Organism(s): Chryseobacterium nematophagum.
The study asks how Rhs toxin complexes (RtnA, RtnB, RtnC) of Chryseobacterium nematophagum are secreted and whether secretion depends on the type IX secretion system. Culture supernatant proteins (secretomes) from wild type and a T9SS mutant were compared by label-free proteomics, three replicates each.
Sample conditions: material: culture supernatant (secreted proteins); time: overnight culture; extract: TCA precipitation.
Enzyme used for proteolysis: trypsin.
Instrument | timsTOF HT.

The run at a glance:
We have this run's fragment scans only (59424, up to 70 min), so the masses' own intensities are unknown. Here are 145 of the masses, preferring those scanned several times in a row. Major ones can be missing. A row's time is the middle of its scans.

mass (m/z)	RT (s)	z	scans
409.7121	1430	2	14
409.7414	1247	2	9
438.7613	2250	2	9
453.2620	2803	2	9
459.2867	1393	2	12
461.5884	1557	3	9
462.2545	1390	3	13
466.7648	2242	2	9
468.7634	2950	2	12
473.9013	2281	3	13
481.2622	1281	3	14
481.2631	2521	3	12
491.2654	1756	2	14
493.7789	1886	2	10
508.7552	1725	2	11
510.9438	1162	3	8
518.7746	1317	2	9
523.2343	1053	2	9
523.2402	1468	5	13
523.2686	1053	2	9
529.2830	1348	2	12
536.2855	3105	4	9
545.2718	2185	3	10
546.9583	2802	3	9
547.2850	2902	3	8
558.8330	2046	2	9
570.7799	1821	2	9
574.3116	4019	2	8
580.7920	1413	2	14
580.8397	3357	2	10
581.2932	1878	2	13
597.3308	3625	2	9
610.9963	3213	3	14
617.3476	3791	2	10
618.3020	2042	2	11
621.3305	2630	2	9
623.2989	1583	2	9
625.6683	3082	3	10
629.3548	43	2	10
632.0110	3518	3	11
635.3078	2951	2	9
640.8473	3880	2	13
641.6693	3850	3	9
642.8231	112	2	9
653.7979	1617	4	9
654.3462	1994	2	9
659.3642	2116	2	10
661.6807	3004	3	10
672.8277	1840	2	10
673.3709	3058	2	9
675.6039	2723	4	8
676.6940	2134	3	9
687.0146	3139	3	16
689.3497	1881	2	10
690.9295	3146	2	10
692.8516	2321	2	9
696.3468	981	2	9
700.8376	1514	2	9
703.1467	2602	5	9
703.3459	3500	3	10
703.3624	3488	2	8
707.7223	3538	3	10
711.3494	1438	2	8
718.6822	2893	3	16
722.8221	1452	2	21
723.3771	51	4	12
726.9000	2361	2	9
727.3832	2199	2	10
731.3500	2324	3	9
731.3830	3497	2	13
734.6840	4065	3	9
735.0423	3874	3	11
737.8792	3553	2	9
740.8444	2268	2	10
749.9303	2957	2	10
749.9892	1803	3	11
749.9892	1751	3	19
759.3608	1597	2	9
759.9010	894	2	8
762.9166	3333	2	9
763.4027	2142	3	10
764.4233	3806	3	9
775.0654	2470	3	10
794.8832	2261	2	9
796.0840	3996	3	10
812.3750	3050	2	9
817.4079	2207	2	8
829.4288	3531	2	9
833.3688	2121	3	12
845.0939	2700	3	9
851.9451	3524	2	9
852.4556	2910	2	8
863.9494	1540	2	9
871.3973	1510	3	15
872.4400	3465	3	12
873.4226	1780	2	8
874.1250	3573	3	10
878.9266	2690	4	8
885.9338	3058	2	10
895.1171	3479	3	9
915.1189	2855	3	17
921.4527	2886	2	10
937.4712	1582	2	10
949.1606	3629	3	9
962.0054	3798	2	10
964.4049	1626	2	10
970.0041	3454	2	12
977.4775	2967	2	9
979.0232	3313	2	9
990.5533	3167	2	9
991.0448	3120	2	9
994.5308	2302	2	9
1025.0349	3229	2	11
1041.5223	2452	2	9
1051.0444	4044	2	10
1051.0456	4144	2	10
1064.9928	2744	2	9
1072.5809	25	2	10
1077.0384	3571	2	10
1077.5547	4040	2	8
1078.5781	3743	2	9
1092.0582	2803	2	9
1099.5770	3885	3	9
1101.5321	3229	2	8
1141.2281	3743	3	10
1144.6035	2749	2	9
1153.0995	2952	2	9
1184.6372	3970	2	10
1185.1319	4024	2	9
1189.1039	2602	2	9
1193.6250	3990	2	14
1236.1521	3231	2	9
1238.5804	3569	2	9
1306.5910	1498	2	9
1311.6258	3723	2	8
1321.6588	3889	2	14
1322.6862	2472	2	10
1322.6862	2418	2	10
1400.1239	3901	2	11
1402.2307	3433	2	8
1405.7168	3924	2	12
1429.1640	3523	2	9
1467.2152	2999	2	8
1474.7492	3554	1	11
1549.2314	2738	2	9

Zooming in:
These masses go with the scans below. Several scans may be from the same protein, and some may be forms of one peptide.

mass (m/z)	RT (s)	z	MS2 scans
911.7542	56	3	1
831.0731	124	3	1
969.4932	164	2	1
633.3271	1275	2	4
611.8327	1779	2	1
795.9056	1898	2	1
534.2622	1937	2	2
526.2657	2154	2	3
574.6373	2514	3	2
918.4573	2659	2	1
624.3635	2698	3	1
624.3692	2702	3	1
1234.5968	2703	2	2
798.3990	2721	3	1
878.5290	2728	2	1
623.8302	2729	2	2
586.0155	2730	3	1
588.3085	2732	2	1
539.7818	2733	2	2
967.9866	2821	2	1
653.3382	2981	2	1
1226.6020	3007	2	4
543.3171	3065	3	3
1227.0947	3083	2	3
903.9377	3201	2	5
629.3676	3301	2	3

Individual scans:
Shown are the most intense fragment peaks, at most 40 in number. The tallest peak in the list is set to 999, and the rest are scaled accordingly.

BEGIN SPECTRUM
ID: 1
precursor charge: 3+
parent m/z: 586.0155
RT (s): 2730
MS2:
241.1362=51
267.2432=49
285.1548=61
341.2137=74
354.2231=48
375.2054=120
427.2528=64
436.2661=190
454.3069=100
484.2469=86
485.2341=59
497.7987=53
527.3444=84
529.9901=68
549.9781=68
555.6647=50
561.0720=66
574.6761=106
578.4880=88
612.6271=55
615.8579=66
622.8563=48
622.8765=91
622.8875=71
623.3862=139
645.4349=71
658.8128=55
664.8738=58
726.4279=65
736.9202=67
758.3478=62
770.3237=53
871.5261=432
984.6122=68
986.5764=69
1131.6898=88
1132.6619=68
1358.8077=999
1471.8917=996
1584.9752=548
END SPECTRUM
Plausible peptides: {"GNIINIFLPEKELKK": "99%"}
From: Tryptophan--tRNA ligase (trpS, A0A3M7TCQ5)
Fragment assignments: 1358.8077 -> y(11), 1471.8917 -> y(12), 1584.9752 -> y(13), 871.5261 -> y(7), 436.2661 -> y(7)++, 375.2054 -> int NIF, 454.3069 -> int IINI, 1131.6898 -> y(9), 622.8875 -> y(10)++, 645.4349 -> y(5), 984.6122 -> y(8), 285.1548 -> b(3)

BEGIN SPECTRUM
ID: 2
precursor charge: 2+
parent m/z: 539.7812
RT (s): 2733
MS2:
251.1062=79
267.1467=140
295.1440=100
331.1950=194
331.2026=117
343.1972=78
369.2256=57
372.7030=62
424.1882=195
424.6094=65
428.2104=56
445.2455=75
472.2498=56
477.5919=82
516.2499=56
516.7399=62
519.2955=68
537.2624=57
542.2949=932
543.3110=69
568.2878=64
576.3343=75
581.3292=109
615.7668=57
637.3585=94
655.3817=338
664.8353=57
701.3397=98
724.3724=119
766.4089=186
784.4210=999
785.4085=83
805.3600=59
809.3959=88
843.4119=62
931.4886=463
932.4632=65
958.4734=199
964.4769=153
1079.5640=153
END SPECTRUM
Plausible peptides: {"FFELPNPSK": "99%"}
From: Thioredoxin family protein (D1632_16400, A0A3M7L736)
Fragment assignments: 784.4210 -> y(7), 542.2949 -> y(5), 931.4886 -> y(8), 655.3817 -> y(6), 424.1882 -> b(3), 331.1950 -> y(3), 766.4089 -> y(7)-H2O, 267.1467 -> a(2), 295.1440 -> b(2), 637.3585 -> y(6)-H2O, 445.2455 -> y(4), 932.4632 -> b(8), 537.2624 -> b(4), 428.2104 -> y(4)-NH3

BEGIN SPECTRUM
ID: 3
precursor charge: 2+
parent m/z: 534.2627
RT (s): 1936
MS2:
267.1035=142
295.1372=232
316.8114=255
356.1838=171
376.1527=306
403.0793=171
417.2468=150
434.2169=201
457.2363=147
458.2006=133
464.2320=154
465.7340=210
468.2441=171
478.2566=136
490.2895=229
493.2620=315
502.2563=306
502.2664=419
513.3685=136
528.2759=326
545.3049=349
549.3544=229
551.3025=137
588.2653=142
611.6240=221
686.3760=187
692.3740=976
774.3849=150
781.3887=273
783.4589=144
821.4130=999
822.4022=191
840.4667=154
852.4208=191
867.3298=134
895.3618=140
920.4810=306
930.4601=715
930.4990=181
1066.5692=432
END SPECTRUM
Plausible peptides: {"M[+15.9949]VEFQIER": "99%"}
From: Thioredoxin family protein (D1632_16400, A0A3M7L736)
Fragment assignments: 821.4130 -> y(6), 692.3740 -> y(5), 502.2664 -> prec-CH4SO++, 545.3049 -> y(4), 528.2759 -> y(4)-NH3, 376.1527 -> b(3), 920.4810 -> y(7), 417.2468 -> y(3)

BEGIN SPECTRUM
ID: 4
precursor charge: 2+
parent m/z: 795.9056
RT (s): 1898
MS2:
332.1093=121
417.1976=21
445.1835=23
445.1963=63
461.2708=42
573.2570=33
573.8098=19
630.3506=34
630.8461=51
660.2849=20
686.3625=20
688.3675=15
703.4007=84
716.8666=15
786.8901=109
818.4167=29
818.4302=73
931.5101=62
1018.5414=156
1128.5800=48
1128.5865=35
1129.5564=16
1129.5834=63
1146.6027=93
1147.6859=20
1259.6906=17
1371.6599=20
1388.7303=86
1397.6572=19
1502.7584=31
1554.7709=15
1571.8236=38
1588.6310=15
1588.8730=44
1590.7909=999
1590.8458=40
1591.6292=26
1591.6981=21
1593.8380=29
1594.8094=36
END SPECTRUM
Plausible peptides: {"SN[+0.9840]EIQSLDELKGEK": "95%"}
From: Thioredoxin family protein (D1632_16400, A0A3M7L736)
Fragment assignments: 1590.7909 -> prec, 1018.5414 -> y(9), 332.1093 -> b(3), 786.8901 -> prec-H2O++, 1146.6027 -> y(10), 1388.7303 -> y(12), 703.4007 -> y(6), 818.4302 -> y(7), 445.1963 -> b(4), 1129.5834 -> y(10)-NH3, 931.5101 -> y(8), 461.2708 -> y(4), 1128.5865 -> y(10)-H2O, 630.3506 -> y(11)++, 573.2570 -> b(5), 417.1976 -> a(4), 660.2849 -> b(6), 686.3625 -> y(6)-NH3, 573.8098 -> y(10)++, 1259.6906 -> y(11)

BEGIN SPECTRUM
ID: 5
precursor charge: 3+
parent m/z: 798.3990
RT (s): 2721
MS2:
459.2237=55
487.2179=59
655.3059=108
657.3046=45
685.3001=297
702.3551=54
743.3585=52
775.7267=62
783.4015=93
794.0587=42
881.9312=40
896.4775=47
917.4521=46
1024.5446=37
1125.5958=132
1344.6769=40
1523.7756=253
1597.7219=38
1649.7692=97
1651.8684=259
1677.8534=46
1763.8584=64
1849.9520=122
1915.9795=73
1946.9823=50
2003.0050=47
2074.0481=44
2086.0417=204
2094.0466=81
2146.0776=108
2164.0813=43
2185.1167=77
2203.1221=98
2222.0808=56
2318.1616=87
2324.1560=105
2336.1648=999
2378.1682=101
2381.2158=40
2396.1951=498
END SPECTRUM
Plausible peptides: {"GIEFIAISANDVEKYPADSPEK": "90%"}
From: Thioredoxin family protein (D1632_16400, A0A3M7L736)
Fragment assignments: 2336.1648 -> y(21), 1649.7692 -> y(15), 2318.1616 -> y(21)-H2O, 2094.0466 -> y(19), 743.3585 -> y(7), 1946.9823 -> y(18), 917.4521 -> y(17)++, 881.9312 -> y(16)++

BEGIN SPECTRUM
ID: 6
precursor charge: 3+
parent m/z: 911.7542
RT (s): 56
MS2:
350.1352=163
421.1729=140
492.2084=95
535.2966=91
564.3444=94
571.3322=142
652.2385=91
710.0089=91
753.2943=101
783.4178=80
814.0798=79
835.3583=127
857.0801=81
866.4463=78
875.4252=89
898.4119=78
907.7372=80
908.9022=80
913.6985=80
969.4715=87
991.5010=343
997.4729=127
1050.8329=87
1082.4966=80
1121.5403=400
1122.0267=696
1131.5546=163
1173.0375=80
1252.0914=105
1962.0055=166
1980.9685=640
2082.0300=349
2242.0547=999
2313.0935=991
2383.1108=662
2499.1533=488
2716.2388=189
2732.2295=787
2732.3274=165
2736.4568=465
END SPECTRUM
Plausible peptides: {"AYDAAC[+57.0215]TPDFYFFDEKLDLIYR": "90%"}
From: Thioredoxin family protein (D1632_16400, A0A3M7L736)
Fragment assignments: 2242.0547 -> y(17), 2313.0935 -> y(18), 1980.9685 -> y(15), 2499.1533 -> y(20), 1121.5403 -> y(17)++, 2082.0300 -> y(16), 350.1352 -> b(3), 421.1729 -> b(4), 753.2943 -> b(7), 492.2084 -> b(5), 564.3444 -> y(4), 652.2385 -> b(6)

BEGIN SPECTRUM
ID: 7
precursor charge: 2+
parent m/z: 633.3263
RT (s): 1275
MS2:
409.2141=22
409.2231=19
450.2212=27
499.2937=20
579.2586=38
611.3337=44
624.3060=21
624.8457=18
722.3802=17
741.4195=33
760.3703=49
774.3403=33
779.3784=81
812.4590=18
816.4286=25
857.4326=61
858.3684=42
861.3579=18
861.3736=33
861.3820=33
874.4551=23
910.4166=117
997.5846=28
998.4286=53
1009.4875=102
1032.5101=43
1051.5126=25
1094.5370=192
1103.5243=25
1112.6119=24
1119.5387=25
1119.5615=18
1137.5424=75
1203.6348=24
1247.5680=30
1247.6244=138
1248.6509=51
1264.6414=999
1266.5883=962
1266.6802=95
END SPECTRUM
Plausible peptides: {"KQVMSIETDSK": "90%"}
From: Tryptophan--tRNA ligase (trpS, A0A3M7TCQ5)
Fragment assignments: 910.4166 -> y(8), 1009.4875 -> y(9), 779.3784 -> y(7), 1137.5424 -> y(10), 1032.5101 -> b(9), 579.2586 -> y(5), 450.2212 -> y(4), 816.4286 -> b(7), 1119.5387 -> b(10)

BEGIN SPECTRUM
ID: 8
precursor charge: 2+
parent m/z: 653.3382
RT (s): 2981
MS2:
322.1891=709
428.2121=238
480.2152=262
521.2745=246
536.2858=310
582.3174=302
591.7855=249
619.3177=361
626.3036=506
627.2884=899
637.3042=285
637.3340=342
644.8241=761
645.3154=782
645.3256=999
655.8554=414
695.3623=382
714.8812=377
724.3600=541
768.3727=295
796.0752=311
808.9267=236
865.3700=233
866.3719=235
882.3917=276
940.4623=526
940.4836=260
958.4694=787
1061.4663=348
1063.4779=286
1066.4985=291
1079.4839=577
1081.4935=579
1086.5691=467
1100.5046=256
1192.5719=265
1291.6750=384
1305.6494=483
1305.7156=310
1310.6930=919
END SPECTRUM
Plausible peptides: no peptide assigned

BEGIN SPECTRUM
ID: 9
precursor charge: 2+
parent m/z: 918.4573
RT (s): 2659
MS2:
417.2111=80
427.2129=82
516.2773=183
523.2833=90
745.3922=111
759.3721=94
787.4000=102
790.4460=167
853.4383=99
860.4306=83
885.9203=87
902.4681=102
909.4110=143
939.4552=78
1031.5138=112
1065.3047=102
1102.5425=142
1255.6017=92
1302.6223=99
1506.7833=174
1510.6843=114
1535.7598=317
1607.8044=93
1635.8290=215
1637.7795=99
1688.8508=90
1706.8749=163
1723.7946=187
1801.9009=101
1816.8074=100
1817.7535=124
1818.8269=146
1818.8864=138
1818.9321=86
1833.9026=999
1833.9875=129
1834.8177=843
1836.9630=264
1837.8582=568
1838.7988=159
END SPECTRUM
Plausible peptides: no reliable match

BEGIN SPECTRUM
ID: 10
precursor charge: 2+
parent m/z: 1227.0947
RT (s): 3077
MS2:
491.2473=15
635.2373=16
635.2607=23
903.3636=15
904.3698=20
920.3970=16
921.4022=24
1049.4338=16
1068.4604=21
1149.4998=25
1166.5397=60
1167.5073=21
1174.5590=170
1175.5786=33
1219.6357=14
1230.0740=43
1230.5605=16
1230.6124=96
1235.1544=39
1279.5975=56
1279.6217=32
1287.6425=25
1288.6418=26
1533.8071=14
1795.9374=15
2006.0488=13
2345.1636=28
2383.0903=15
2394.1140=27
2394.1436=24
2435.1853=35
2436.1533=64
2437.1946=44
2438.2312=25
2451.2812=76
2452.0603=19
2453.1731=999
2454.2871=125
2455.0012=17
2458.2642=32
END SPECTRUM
Plausible peptides: {"FNNQMGEVFVLPQSELQ[+0.9840]ENTK": "40%", "FNNQMGEVFVLPQ[+0.9840]SELQENTK": "40%"}
From: Tryptophan--tRNA ligase (trpS, A0A3M7TCQ5)
Fragment assignments, taking the likeliest candidate: 2453.1731 -> prec, 1174.5590 -> y(10), 1166.5397 -> b(10), 1279.6217 -> b(11), 1288.6418 -> y(11) isotope, 1149.4998 -> b(10)-NH3, 1287.6425 -> y(11), 635.2607 -> b(5), 1049.4338 -> b(9)-H2O, 920.3970 -> b(8), 491.2473 -> y(4), 903.3636 -> b(8)-NH3, 1533.8071 -> y(13)

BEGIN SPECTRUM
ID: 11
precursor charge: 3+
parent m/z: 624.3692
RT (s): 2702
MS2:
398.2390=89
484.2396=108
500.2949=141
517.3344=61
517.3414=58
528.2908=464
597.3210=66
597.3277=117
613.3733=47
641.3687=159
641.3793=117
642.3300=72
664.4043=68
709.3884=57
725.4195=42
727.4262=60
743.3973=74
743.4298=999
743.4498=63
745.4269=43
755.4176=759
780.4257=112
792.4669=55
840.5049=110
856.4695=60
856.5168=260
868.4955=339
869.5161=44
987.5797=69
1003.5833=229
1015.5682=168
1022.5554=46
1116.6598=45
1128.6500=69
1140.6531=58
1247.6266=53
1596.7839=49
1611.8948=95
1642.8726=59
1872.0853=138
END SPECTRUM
Plausible peptides: {"SRGNIINIFLPEKELK": "99%"}
From: Tryptophan--tRNA ligase (trpS, A0A3M7TCQ5)
Fragment assignments: 743.4298 -> y(6), 755.4176 -> b(7), 528.2908 -> b(5), 868.4955 -> b(8), 856.5168 -> y(7), 1003.5833 -> y(8), 1015.5682 -> b(9), 641.3687 -> b(6), 500.2949 -> a(5), 840.5049 -> a(8), 484.2396 -> int PEKE, 1611.8948 -> b(14), 398.2390 -> int GNII, 987.5797 -> a(9), 1128.6500 -> b(10), 597.3210 -> int PEKEL, 517.3344 -> y(4), 727.4262 -> a(7), 1116.6598 -> y(9), 725.4195 -> y(6)-H2O

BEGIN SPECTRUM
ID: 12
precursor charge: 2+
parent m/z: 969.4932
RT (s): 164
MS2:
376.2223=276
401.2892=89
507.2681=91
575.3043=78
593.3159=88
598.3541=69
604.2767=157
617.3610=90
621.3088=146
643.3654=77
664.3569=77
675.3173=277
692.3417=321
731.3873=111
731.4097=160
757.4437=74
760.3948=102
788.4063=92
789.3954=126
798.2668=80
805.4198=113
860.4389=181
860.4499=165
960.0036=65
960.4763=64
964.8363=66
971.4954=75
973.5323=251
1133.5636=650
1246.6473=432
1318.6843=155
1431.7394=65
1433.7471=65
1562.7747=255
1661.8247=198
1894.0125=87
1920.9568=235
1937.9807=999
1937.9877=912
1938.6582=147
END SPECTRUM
Plausible peptides: {"LYVMNAIC[+57.0215]LENSEIIR": "99%"}
From: Crp/Fnr family transcriptional regulator (D1631_10940, A0A3M7TFX2)
Fragment assignments: 1937.9877 -> prec, 1133.5636 -> y(9), 1246.6473 -> y(10), 692.3417 -> b(6), 675.3173 -> b(6)-NH3, 376.2223 -> b(3), 1562.7747 -> y(13), 973.5323 -> y(8), 1661.8247 -> y(14), 860.4499 -> y(7), 731.4097 -> y(6), 604.2767 -> b(5)-NH3, 621.3088 -> b(5), 805.4198 -> b(7), 788.4063 -> b(7)-NH3, 507.2681 -> b(4), 617.3610 -> y(5), 401.2892 -> y(3), 593.3159 -> a(5), 1431.7394 -> y(12), 960.4763 -> prec-H2O++

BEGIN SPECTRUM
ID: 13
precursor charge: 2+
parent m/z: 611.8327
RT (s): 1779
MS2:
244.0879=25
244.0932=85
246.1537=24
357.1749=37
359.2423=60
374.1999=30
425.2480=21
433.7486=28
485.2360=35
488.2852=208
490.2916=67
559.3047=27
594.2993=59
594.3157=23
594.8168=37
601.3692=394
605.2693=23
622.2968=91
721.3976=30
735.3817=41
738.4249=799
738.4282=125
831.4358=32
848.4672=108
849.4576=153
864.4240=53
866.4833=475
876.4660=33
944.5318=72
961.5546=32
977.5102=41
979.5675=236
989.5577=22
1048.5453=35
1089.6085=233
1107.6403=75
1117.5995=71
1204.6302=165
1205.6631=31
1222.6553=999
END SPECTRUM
Plausible peptides: {"DQLQHLEIAR": "99%"}
From: Tryptophan--tRNA ligase (trpS, A0A3M7TCQ5)
Fragment assignments: 1222.6553 -> prec, 738.4249 -> y(6), 866.4833 -> y(7), 601.3692 -> y(5), 979.5675 -> y(8), 1089.6085 -> y(9)-H2O, 488.2852 -> y(4), 849.4576 -> y(7)-NH3, 848.4672 -> y(7)-H2O, 622.2968 -> b(5), 244.0932 -> b(2), 1107.6403 -> y(9), 490.2916 -> y(8)++, 359.2423 -> y(3), 594.2993 -> a(5), 864.4240 -> b(7), 977.5102 -> b(8), 735.3817 -> b(6), 357.1749 -> b(3), 485.2360 -> b(4), 1048.5453 -> b(9), 961.5546 -> y(8)-H2O, 721.3976 -> y(6)-NH3, 433.7486 -> y(7)++, 246.1537 -> y(2), 605.2693 -> b(5)-NH3

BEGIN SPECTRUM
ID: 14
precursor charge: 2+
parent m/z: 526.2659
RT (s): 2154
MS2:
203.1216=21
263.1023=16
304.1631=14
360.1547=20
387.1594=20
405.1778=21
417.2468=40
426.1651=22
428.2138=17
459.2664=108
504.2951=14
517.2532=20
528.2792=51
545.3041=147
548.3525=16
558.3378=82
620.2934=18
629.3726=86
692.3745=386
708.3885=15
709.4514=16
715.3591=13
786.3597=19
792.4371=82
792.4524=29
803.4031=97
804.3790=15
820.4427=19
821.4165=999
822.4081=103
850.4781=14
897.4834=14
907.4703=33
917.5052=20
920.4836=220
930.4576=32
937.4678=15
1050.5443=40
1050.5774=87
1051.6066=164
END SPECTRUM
Relative to scan 3, this peptide measures about 15.99 Da lighter. Recurring here: that scan's y(3), y(4), y(5), y(6) and y(7). Shifted by that mass: scan 3's b(3) to 360.1547.
Plausible peptides: {"MVEFQIER": "99%"}
From: Thioredoxin family protein (D1632_16400, A0A3M7L736)
Fragment assignments: 821.4165 -> y(6), 692.3745 -> y(5), 920.4836 -> y(7), 545.3041 -> y(4), 803.4031 -> y(6)-H2O, 528.2792 -> y(4)-NH3, 417.2468 -> y(3), 203.1216 -> a(2), 405.1778 -> int EFQ, 360.1547 -> b(3), 304.1631 -> y(2)

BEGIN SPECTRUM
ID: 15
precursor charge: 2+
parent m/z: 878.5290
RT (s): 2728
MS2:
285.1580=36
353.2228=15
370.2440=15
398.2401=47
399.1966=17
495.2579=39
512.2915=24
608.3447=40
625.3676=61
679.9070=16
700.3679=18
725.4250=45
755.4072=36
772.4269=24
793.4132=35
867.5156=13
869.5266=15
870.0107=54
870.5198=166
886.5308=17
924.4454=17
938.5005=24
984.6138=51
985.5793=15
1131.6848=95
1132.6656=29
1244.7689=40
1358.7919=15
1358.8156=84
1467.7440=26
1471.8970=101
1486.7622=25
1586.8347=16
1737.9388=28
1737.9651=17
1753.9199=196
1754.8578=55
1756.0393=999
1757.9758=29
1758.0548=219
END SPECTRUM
Same neutral mass as scan 1, at another charge and at about the same time. The peaks in common include scan 1's b(3), y(8), y(9), y(11) and y(12).
Plausible peptides: {"GNIINIFLPEKELKK": "90%"}
From: Tryptophan--tRNA ligase (trpS, A0A3M7TCQ5)
Fragment assignments: 1756.0393 -> prec, 1471.8970 -> y(12), 1131.6848 -> y(9), 1358.8156 -> y(11), 625.3676 -> b(6), 870.0107 -> prec-NH3++, 984.6138 -> y(8), 398.2401 -> b(4), 725.4250 -> int PEKELK, 1244.7689 -> y(10), 608.3447 -> b(6)-NH3, 495.2579 -> b(5)-NH3, 755.4072 -> b(7)-NH3, 285.1580 -> b(3), 512.2915 -> b(5), 679.9070 -> y(11)++, 370.2440 -> a(4), 869.5266 -> prec-H2O++, 867.5156 -> b(8)-H2O

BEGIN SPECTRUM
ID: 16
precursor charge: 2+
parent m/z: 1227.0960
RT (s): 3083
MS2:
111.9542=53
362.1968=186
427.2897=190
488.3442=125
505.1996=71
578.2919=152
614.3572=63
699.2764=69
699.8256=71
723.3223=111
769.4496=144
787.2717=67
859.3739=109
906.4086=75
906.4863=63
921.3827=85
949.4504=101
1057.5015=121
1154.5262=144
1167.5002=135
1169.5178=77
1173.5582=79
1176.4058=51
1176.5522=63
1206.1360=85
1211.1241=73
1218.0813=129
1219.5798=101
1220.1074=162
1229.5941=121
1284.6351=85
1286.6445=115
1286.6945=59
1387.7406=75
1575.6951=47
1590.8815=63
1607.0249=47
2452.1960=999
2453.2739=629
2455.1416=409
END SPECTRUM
Plausible peptides: {"FN[+0.9840]NQMGEVFVLPQSELQENTK": "35%", "FNNQ[+0.9840]MGEVFVLPQSELQENTK": "30%", "FNN[+0.9840]QMGEVFVLPQSELQENTK": "20%"}
From: Tryptophan--tRNA ligase (trpS, A0A3M7TCQ5)
Fragment assignments, taking the likeliest candidate: 362.1968 -> y(3), 1167.5002 -> b(10), 1218.0813 -> prec-H2O++, 1286.6445 -> y(11), 1173.5582 -> y(10), 505.1996 -> b(4), 1575.6951 -> b(14)-NH3

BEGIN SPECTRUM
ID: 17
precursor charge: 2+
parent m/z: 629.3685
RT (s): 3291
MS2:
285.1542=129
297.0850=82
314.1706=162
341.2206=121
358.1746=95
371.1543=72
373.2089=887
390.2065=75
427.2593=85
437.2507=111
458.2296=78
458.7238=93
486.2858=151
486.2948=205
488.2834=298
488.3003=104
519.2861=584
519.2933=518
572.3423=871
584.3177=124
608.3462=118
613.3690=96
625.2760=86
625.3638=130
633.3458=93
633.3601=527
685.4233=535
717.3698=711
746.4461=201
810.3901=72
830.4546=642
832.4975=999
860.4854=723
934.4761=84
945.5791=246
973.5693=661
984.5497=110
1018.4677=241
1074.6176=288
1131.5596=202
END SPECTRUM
Compared with scan 1, the neutral mass is about 498.30 Da lighter. Recurring here: that scan's b(3). Moved by the same mass: scan 1's y(11) to 860.4854 (y(7) here), y(12) to 973.5693 (y(8) here).
Plausible peptides: {"GNIINIFLPEK": "99%"}
From: Tryptophan--tRNA ligase (trpS, A0A3M7TCQ5)
Fragment assignments: 373.2089 -> y(3), 860.4854 -> y(7), 973.5693 -> y(8), 633.3601 -> y(5), 488.2834 -> int INIF, 486.2948 -> y(4), 746.4461 -> y(6), 625.3638 -> b(6), 285.1542 -> b(3), 341.2206 -> int NII, 608.3462 -> b(6)-NH3

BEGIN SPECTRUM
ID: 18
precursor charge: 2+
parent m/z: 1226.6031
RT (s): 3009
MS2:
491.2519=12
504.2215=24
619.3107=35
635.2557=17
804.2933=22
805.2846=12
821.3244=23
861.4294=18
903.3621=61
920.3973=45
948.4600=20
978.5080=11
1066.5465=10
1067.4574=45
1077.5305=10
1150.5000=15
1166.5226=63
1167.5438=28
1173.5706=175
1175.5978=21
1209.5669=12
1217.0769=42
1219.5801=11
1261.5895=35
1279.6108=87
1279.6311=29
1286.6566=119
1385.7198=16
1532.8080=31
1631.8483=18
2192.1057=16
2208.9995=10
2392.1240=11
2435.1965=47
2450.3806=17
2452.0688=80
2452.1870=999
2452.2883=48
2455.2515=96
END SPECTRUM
Plausible peptides: {"FNNQMGEVFVLPQSELQENTK": "99%"}
From: Tryptophan--tRNA ligase (trpS, A0A3M7TCQ5)
Fragment assignments: 2452.1870 -> prec, 1173.5706 -> y(10), 1286.6566 -> y(11), 1279.6108 -> b(11), 1166.5226 -> b(10), 903.3621 -> b(8)-NH3, 1067.4574 -> b(9), 920.3973 -> b(8), 1261.5895 -> b(11)-H2O, 619.3107 -> y(5), 1532.8080 -> y(13), 504.2215 -> b(4), 821.3244 -> b(7), 804.2933 -> b(7)-NH3, 948.4600 -> y(8), 1631.8483 -> y(14), 861.4294 -> y(7), 635.2557 -> b(5), 1385.7198 -> y(12), 491.2519 -> y(4)

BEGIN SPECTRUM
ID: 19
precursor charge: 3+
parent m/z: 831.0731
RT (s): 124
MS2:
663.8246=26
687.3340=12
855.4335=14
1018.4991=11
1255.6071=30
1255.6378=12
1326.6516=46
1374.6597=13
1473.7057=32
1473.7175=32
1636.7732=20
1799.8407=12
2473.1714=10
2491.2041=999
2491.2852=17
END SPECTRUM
Plausible peptides: {"TGELIFREGDHAFYYFQIER": "90%"}
From: Crp/Fnr family transcriptional regulator (D1631_10940, A0A3M7TFX2)
Fragment assignments: 2491.2041 -> prec, 1326.6516 -> b(12), 1473.7175 -> b(13), 1255.6071 -> b(11), 663.8246 -> b(12)++, 1636.7732 -> b(14), 855.4335 -> y(6), 1799.8407 -> b(15), 687.3340 -> y(10)++, 1018.4991 -> y(7)

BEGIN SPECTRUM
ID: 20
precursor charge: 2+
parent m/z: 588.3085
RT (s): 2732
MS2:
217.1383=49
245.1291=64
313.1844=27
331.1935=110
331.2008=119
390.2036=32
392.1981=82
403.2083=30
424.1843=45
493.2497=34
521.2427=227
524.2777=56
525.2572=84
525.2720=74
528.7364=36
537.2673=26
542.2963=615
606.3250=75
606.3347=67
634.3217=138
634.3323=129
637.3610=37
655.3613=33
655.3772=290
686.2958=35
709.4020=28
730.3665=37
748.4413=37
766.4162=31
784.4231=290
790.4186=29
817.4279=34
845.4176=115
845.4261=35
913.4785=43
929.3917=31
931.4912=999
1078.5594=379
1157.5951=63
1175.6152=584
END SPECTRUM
Against scan 2, the neutral mass is about 97.05 Da heavier. Shared peaks include that scan's y(3), y(5), y(6), y(7) and y(8). Moved by the same mass: scan 2's b(2) to 392.1981 (b(3) here), b(3) to 521.2427 (b(4) here), b(4) to 634.3217 (b(5) here).
Plausible peptides: {"PFFELPNPSK": "99%"}
From: Thioredoxin family protein (D1632_16400, A0A3M7L736)
Fragment assignments: 931.4912 -> y(8), 542.2963 -> y(5), 1175.6152 -> prec, 1078.5594 -> y(9), 784.4231 -> y(7), 655.3772 -> y(6), 521.2427 -> b(4), 634.3217 -> b(5), 331.2008 -> y(3), 845.4176 -> b(7), 392.1981 -> b(3), 525.2720 -> y(5)-NH3, 606.3347 -> a(5), 245.1291 -> b(2), 524.2777 -> y(5)-H2O, 913.4785 -> y(8)-H2O, 637.3610 -> y(6)-H2O, 493.2497 -> a(4), 817.4279 -> a(7), 390.2036 -> int FEL, 766.4162 -> y(7)-H2O, 313.1844 -> y(3)-H2O

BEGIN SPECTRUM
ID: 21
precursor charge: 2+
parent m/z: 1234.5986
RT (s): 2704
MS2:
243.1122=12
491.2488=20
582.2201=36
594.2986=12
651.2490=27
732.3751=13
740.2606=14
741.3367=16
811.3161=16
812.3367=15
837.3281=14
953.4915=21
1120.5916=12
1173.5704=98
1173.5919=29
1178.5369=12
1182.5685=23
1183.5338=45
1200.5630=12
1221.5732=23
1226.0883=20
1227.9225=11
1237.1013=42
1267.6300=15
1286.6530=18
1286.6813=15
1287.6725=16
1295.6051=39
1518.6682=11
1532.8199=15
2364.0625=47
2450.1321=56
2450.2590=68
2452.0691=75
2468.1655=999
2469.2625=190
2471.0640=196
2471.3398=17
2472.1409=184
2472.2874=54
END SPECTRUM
Against scan 18, this peptide measures about 15.99 Da heavier. Recurring here: that scan's y(4), y(10), y(11) and y(13). Moved by the same mass: that scan's b(5) to 651.2490, b(7) to 837.3281, b(11) to 1295.6051.
Plausible peptides: {"FNNQM[+15.9949]GEVFVLPQSELQENTK": "90%"}
From: Tryptophan--tRNA ligase (trpS, A0A3M7TCQ5)
Fragment assignments: 2468.1655 -> prec, 1173.5704 -> y(10), 1295.6051 -> b(11), 651.2490 -> b(5), 491.2488 -> y(4), 1226.0883 -> prec-NH3++, 1286.6530 -> y(11), 1532.8199 -> y(13), 837.3281 -> b(7), 732.3751 -> y(6)

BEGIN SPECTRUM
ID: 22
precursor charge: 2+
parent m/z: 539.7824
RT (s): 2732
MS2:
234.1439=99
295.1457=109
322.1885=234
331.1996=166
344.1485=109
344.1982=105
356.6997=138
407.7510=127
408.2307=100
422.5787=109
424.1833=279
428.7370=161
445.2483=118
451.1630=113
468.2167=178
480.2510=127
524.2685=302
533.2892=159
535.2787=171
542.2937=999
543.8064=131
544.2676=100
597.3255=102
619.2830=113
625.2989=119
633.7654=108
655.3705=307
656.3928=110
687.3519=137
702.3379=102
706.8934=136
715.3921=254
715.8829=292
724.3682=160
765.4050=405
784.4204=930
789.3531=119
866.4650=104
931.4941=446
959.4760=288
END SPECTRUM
Same precursor as scan 2 and at about the same time. Recurring here: scan 2's b(2), b(3), y(3), y(4), y(5), y(6), y(7) and y(8).
Plausible peptides: {"FFELPNPSK": "99%"}
From: Thioredoxin family protein (D1632_16400, A0A3M7L736)
Fragment assignments: 542.2937 -> y(5), 784.4204 -> y(7), 931.4941 -> y(8), 655.3705 -> y(6), 424.1833 -> b(3), 331.1996 -> y(3), 445.2483 -> y(4), 295.1457 -> b(2), 234.1439 -> y(2)

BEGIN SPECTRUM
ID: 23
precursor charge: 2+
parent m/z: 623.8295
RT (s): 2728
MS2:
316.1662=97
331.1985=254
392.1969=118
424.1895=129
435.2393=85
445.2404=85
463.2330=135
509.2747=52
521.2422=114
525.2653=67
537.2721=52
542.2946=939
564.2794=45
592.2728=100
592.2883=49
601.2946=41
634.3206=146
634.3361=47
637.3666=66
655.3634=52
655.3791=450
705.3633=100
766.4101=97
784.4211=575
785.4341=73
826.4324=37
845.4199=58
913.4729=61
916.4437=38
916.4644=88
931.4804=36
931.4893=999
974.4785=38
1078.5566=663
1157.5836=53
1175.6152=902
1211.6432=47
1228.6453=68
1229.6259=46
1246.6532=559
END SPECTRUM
Against scan 20, the neutral mass is about 71.04 Da heavier. Recurring here: that scan's y(3), y(5), y(6), y(7), y(8) and y(9). Moved by the same mass: scan 20's b(2) to 316.1662 (b(3) here), b(3) to 463.2330 (b(4) here), b(4) to 592.2728 (b(5) here), b(5) to 705.3633 (b(6) here), b(7) to 916.4644 (b(8) here).
Plausible peptides: {"APFFELPNPSK": "99%"}
From: Thioredoxin family protein (D1632_16400, A0A3M7L736)
Fragment assignments: 931.4893 -> y(8), 542.2946 -> y(5), 1175.6152 -> y(10), 1078.5566 -> y(9), 784.4211 -> y(7), 1246.6532 -> prec, 655.3791 -> y(6), 331.1985 -> y(3), 634.3206 -> int PFFEL, 463.2330 -> b(4), 424.1895 -> int FFE, 392.1969 -> int PFF, 521.2422 -> int PFFE, 592.2728 -> b(5), 705.3633 -> b(6), 316.1662 -> b(3), 766.4101 -> y(7)-H2O, 916.4644 -> b(8), 445.2404 -> y(4), 435.2393 -> a(4), 525.2653 -> y(5)-NH3, 637.3666 -> y(6)-H2O, 913.4729 -> y(8)-H2O, 537.2721 -> int FFEL, 564.2794 -> a(5)

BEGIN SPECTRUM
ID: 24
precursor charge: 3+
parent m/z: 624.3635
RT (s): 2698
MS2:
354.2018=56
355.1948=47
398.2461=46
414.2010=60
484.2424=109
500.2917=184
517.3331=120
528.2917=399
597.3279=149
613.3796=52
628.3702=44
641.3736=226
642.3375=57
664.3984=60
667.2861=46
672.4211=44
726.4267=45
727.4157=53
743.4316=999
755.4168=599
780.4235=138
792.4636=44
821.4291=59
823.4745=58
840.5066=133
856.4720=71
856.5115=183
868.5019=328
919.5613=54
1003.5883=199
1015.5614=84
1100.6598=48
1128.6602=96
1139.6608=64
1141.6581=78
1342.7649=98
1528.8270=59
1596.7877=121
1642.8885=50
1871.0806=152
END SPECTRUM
The same precursor as scan 11 and at about the same time. The peaks in common include that scan's b(7), b(8), b(9), b(10), y(4), y(6), y(7) and y(8).
Plausible peptides: {"SRGNIINIFLPEKELK": "90%"}
From: Tryptophan--tRNA ligase (trpS, A0A3M7TCQ5)
Fragment assignments: 743.4316 -> y(6), 755.4168 -> b(7), 528.2917 -> b(5), 868.5019 -> b(8), 641.3736 -> b(6), 1003.5883 -> y(8), 500.2917 -> a(5), 856.5115 -> y(7), 1871.0806 -> prec, 597.3279 -> int PEKEL, 840.5066 -> a(8), 517.3331 -> y(4), 484.2424 -> int PEKE, 1128.6602 -> b(10), 1015.5614 -> b(9), 613.3796 -> a(6), 1100.6598 -> a(10), 628.3702 -> y(5)-H2O

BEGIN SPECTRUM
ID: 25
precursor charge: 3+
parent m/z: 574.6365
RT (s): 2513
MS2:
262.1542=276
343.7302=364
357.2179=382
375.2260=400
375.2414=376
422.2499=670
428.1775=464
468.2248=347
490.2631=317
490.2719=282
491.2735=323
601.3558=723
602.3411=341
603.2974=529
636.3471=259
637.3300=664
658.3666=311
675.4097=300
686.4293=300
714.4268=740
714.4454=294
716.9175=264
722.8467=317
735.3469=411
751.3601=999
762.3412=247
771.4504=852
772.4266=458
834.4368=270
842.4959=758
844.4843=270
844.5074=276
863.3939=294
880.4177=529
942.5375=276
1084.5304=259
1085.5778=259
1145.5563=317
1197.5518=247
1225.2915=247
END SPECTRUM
Plausible peptides: {"SIRPFIGAENFDISR": "99%"}
From: Glyoxalase (D1631_10430, A0A3M7TH68)
Fragment assignments: 751.3601 -> y(6), 771.4504 -> b(7), 842.4959 -> b(8), 714.4268 -> b(6), 601.3558 -> b(5), 637.3300 -> y(5), 880.4177 -> y(7), 357.2179 -> b(3), 375.2414 -> y(3), 490.2631 -> y(4), 863.3939 -> y(7)-NH3, 262.1542 -> y(2), 1085.5778 -> b(10)

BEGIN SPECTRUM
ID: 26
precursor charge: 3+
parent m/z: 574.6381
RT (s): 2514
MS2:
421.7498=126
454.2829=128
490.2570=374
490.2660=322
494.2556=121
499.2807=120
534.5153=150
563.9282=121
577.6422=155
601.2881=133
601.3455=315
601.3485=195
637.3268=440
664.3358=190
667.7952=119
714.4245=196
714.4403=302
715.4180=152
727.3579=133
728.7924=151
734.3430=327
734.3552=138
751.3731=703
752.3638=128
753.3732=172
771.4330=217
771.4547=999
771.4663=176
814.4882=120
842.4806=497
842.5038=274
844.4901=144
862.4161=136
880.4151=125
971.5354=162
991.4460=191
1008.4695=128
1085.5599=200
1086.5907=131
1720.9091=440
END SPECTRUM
Same precursor as scan 25 and at about the same time. The peaks in common include scan 25's b(6), b(7), b(8), b(10), y(4), y(5), y(6) and y(7).
Plausible peptides: {"SIRPFIGAENFDISR": "99%"}
From: Glyoxalase (D1631_10430, A0A3M7TH68)
Fragment assignments: 771.4547 -> b(7), 751.3731 -> y(6), 842.4806 -> b(8), 637.3268 -> y(5), 734.3430 -> y(6)-NH3, 490.2660 -> y(4), 601.3455 -> b(5), 1085.5599 -> b(10), 714.4245 -> b(6), 991.4460 -> y(9)-NH3, 971.5354 -> b(9), 862.4161 -> y(7)-H2O, 454.2829 -> b(4), 1008.4695 -> y(9), 421.7498 -> b(8)++, 880.4151 -> y(7), 814.4882 -> a(8)

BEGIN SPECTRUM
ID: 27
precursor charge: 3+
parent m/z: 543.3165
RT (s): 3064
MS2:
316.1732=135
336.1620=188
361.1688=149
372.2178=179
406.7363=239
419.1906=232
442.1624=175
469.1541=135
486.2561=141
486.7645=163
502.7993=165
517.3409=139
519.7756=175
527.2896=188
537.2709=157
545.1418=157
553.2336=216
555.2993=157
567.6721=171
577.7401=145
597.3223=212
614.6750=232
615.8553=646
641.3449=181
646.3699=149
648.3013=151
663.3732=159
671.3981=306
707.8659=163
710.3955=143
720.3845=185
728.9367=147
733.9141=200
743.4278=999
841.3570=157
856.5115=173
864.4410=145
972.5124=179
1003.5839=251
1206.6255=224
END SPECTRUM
Relative to scan 1, this peptide measures about 128.10 Da lighter. Moved by the same mass, divided by the ion's charge: scan 1's y(5) to 517.3409 (y(4) here), y(7) to 743.4278 (y(6) here), y(7)++ to 372.2178 (y(6)++ here), y(8) to 856.5115 (y(7) here), y(9) to 1003.5839 (y(8) here).
Plausible peptides: {"GNIINIFLPEKELK": "99%"}
From: Tryptophan--tRNA ligase (trpS, A0A3M7TCQ5)
Fragment assignments: 743.4278 -> y(6), 615.8553 -> y(10)++, 1003.5839 -> y(8), 597.3223 -> int PEKEL, 372.2178 -> y(6)++, 856.5115 -> y(7), 646.3699 -> y(5), 728.9367 -> y(12)++, 517.3409 -> y(4)

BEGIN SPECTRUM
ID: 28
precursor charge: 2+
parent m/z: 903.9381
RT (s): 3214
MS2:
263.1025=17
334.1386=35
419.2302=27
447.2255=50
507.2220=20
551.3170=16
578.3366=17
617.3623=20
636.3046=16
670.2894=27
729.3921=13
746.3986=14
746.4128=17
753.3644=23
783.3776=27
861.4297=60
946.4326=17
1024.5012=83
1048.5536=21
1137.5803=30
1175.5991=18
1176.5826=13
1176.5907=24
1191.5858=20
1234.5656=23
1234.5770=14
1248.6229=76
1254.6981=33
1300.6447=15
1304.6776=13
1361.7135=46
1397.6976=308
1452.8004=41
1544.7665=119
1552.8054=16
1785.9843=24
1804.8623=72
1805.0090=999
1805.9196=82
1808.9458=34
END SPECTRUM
Plausible peptides: {"FDFPYLYDESQAIAK": "99%"}
From: Thioredoxin family protein (D1632_16400, A0A3M7L736)
Fragment assignments: 1397.6976 -> y(12), 1544.7665 -> y(13), 1024.5012 -> y(9), 861.4297 -> y(8), 1137.5803 -> y(10), 670.2894 -> b(5), 783.3776 -> b(6), 507.2220 -> b(4), 617.3623 -> y(6), 263.1025 -> b(2), 946.4326 -> b(7), 1300.6447 -> y(11), 746.3986 -> y(7)
Probably mixed in: FDAIIAEDNQIFNIGK (2+, m/z 904.47): 334.1386 -> b(3), 447.2255 -> b(4), 1248.6229 -> y(11), 1361.7135 -> y(12)

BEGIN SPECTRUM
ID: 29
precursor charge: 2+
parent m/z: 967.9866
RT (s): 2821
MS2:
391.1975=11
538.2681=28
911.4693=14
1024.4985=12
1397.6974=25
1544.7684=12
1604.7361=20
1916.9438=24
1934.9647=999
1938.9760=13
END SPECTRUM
Against scan 28, the neutral mass is about 128.10 Da heavier. Shared peaks include scan 28's y(9), y(12) and y(13). Moved by the same mass: scan 28's b(2) to 391.1975 (b(3) here), b(6) to 911.4693 (b(7) here).
Plausible peptides: {"KFDFPYLYDESQAIAK": "90%"}
From: Thioredoxin family protein (D1632_16400, A0A3M7L736)
Fragment assignments: 1934.9647 -> prec, 538.2681 -> b(4), 1397.6974 -> y(12), 1604.7361 -> b(13), 911.4693 -> b(7), 1544.7684 -> y(13), 1024.4985 -> y(9), 391.1975 -> b(3)

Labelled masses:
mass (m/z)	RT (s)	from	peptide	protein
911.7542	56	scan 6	AYDAAC[+57.0215]TPDFYFFDEKLDLIYR	Thioredoxin family protein (A0A3M7L736)
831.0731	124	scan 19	TGELIFREGDHAFYYFQIER	Crp/Fnr family transcriptional regulator (A0A3M7TFX2)
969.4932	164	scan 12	LYVMNAIC[+57.0215]LENSEIIR	Crp/Fnr family transcriptional regulator (A0A3M7TFX2)
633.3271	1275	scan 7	KQVMSIETDSK	trpS
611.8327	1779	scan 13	DQLQHLEIAR	trpS
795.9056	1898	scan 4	SN[+0.9840]EIQSLDELKGEK	Thioredoxin family protein (A0A3M7L736)
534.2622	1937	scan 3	M[+15.9949]VEFQIER	Thioredoxin family protein (A0A3M7L736)
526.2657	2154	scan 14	MVEFQIER	Thioredoxin family protein (A0A3M7L736)
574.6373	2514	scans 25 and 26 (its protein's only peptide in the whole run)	SIRPFIGAENFDISR	Glyoxalase (A0A3M7TH68) (rests on one peptide)
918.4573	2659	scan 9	unassigned	-
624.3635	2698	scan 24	SRGNIINIFLPEKELK	trpS
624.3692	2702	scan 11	SRGNIINIFLPEKELK	trpS
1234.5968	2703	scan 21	FNNQM[+15.9949]GEVFVLPQSELQENTK	trpS
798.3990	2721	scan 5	GIEFIAISANDVEKYPADSPEK	Thioredoxin family protein (A0A3M7L736)
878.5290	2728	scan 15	GNIINIFLPEKELKK	trpS
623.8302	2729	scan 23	APFFELPNPSK	Thioredoxin family protein (A0A3M7L736)
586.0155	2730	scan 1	GNIINIFLPEKELKK	trpS
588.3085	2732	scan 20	PFFELPNPSK	Thioredoxin family protein (A0A3M7L736)
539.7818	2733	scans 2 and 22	FFELPNPSK	Thioredoxin family protein (A0A3M7L736)
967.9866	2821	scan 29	KFDFPYLYDESQAIAK	Thioredoxin family protein (A0A3M7L736)
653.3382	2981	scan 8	unassigned	-
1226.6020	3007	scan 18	FNNQMGEVFVLPQSELQENTK	trpS
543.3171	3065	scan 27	GNIINIFLPEKELK	trpS
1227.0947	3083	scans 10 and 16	FNNQMGEVFVLPQSELQ[+0.9840]ENTK (site uncertain)	trpS
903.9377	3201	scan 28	FDFPYLYDESQAIAK	Thioredoxin family protein (A0A3M7L736)
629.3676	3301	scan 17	GNIINIFLPEK	trpS

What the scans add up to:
- Scans 1, 7, 10, 11, 13, 15, 16, 17, 18, 21, 24 and 27: 7 peptides of Tryptophan--tRNA ligase (trpS, A0A3M7TCQ5). These scans cover residues 148-157, 163-183 and 196-222 of its 322 residues.
- Scans 2, 3, 4, 5, 6, 14, 20, 22, 23, 28 and 29: 9 peptides of Thioredoxin family protein (D1632_16400, A0A3M7L736). These scans cover residues 14-38 and 70-137 of its 184 residues.
- Scans 12 and 19: 2 peptides of Crp/Fnr family transcriptional regulator (D1631_10940, A0A3M7TFX2). These scans cover residues 20-39 and 75-90 of its 197 residues.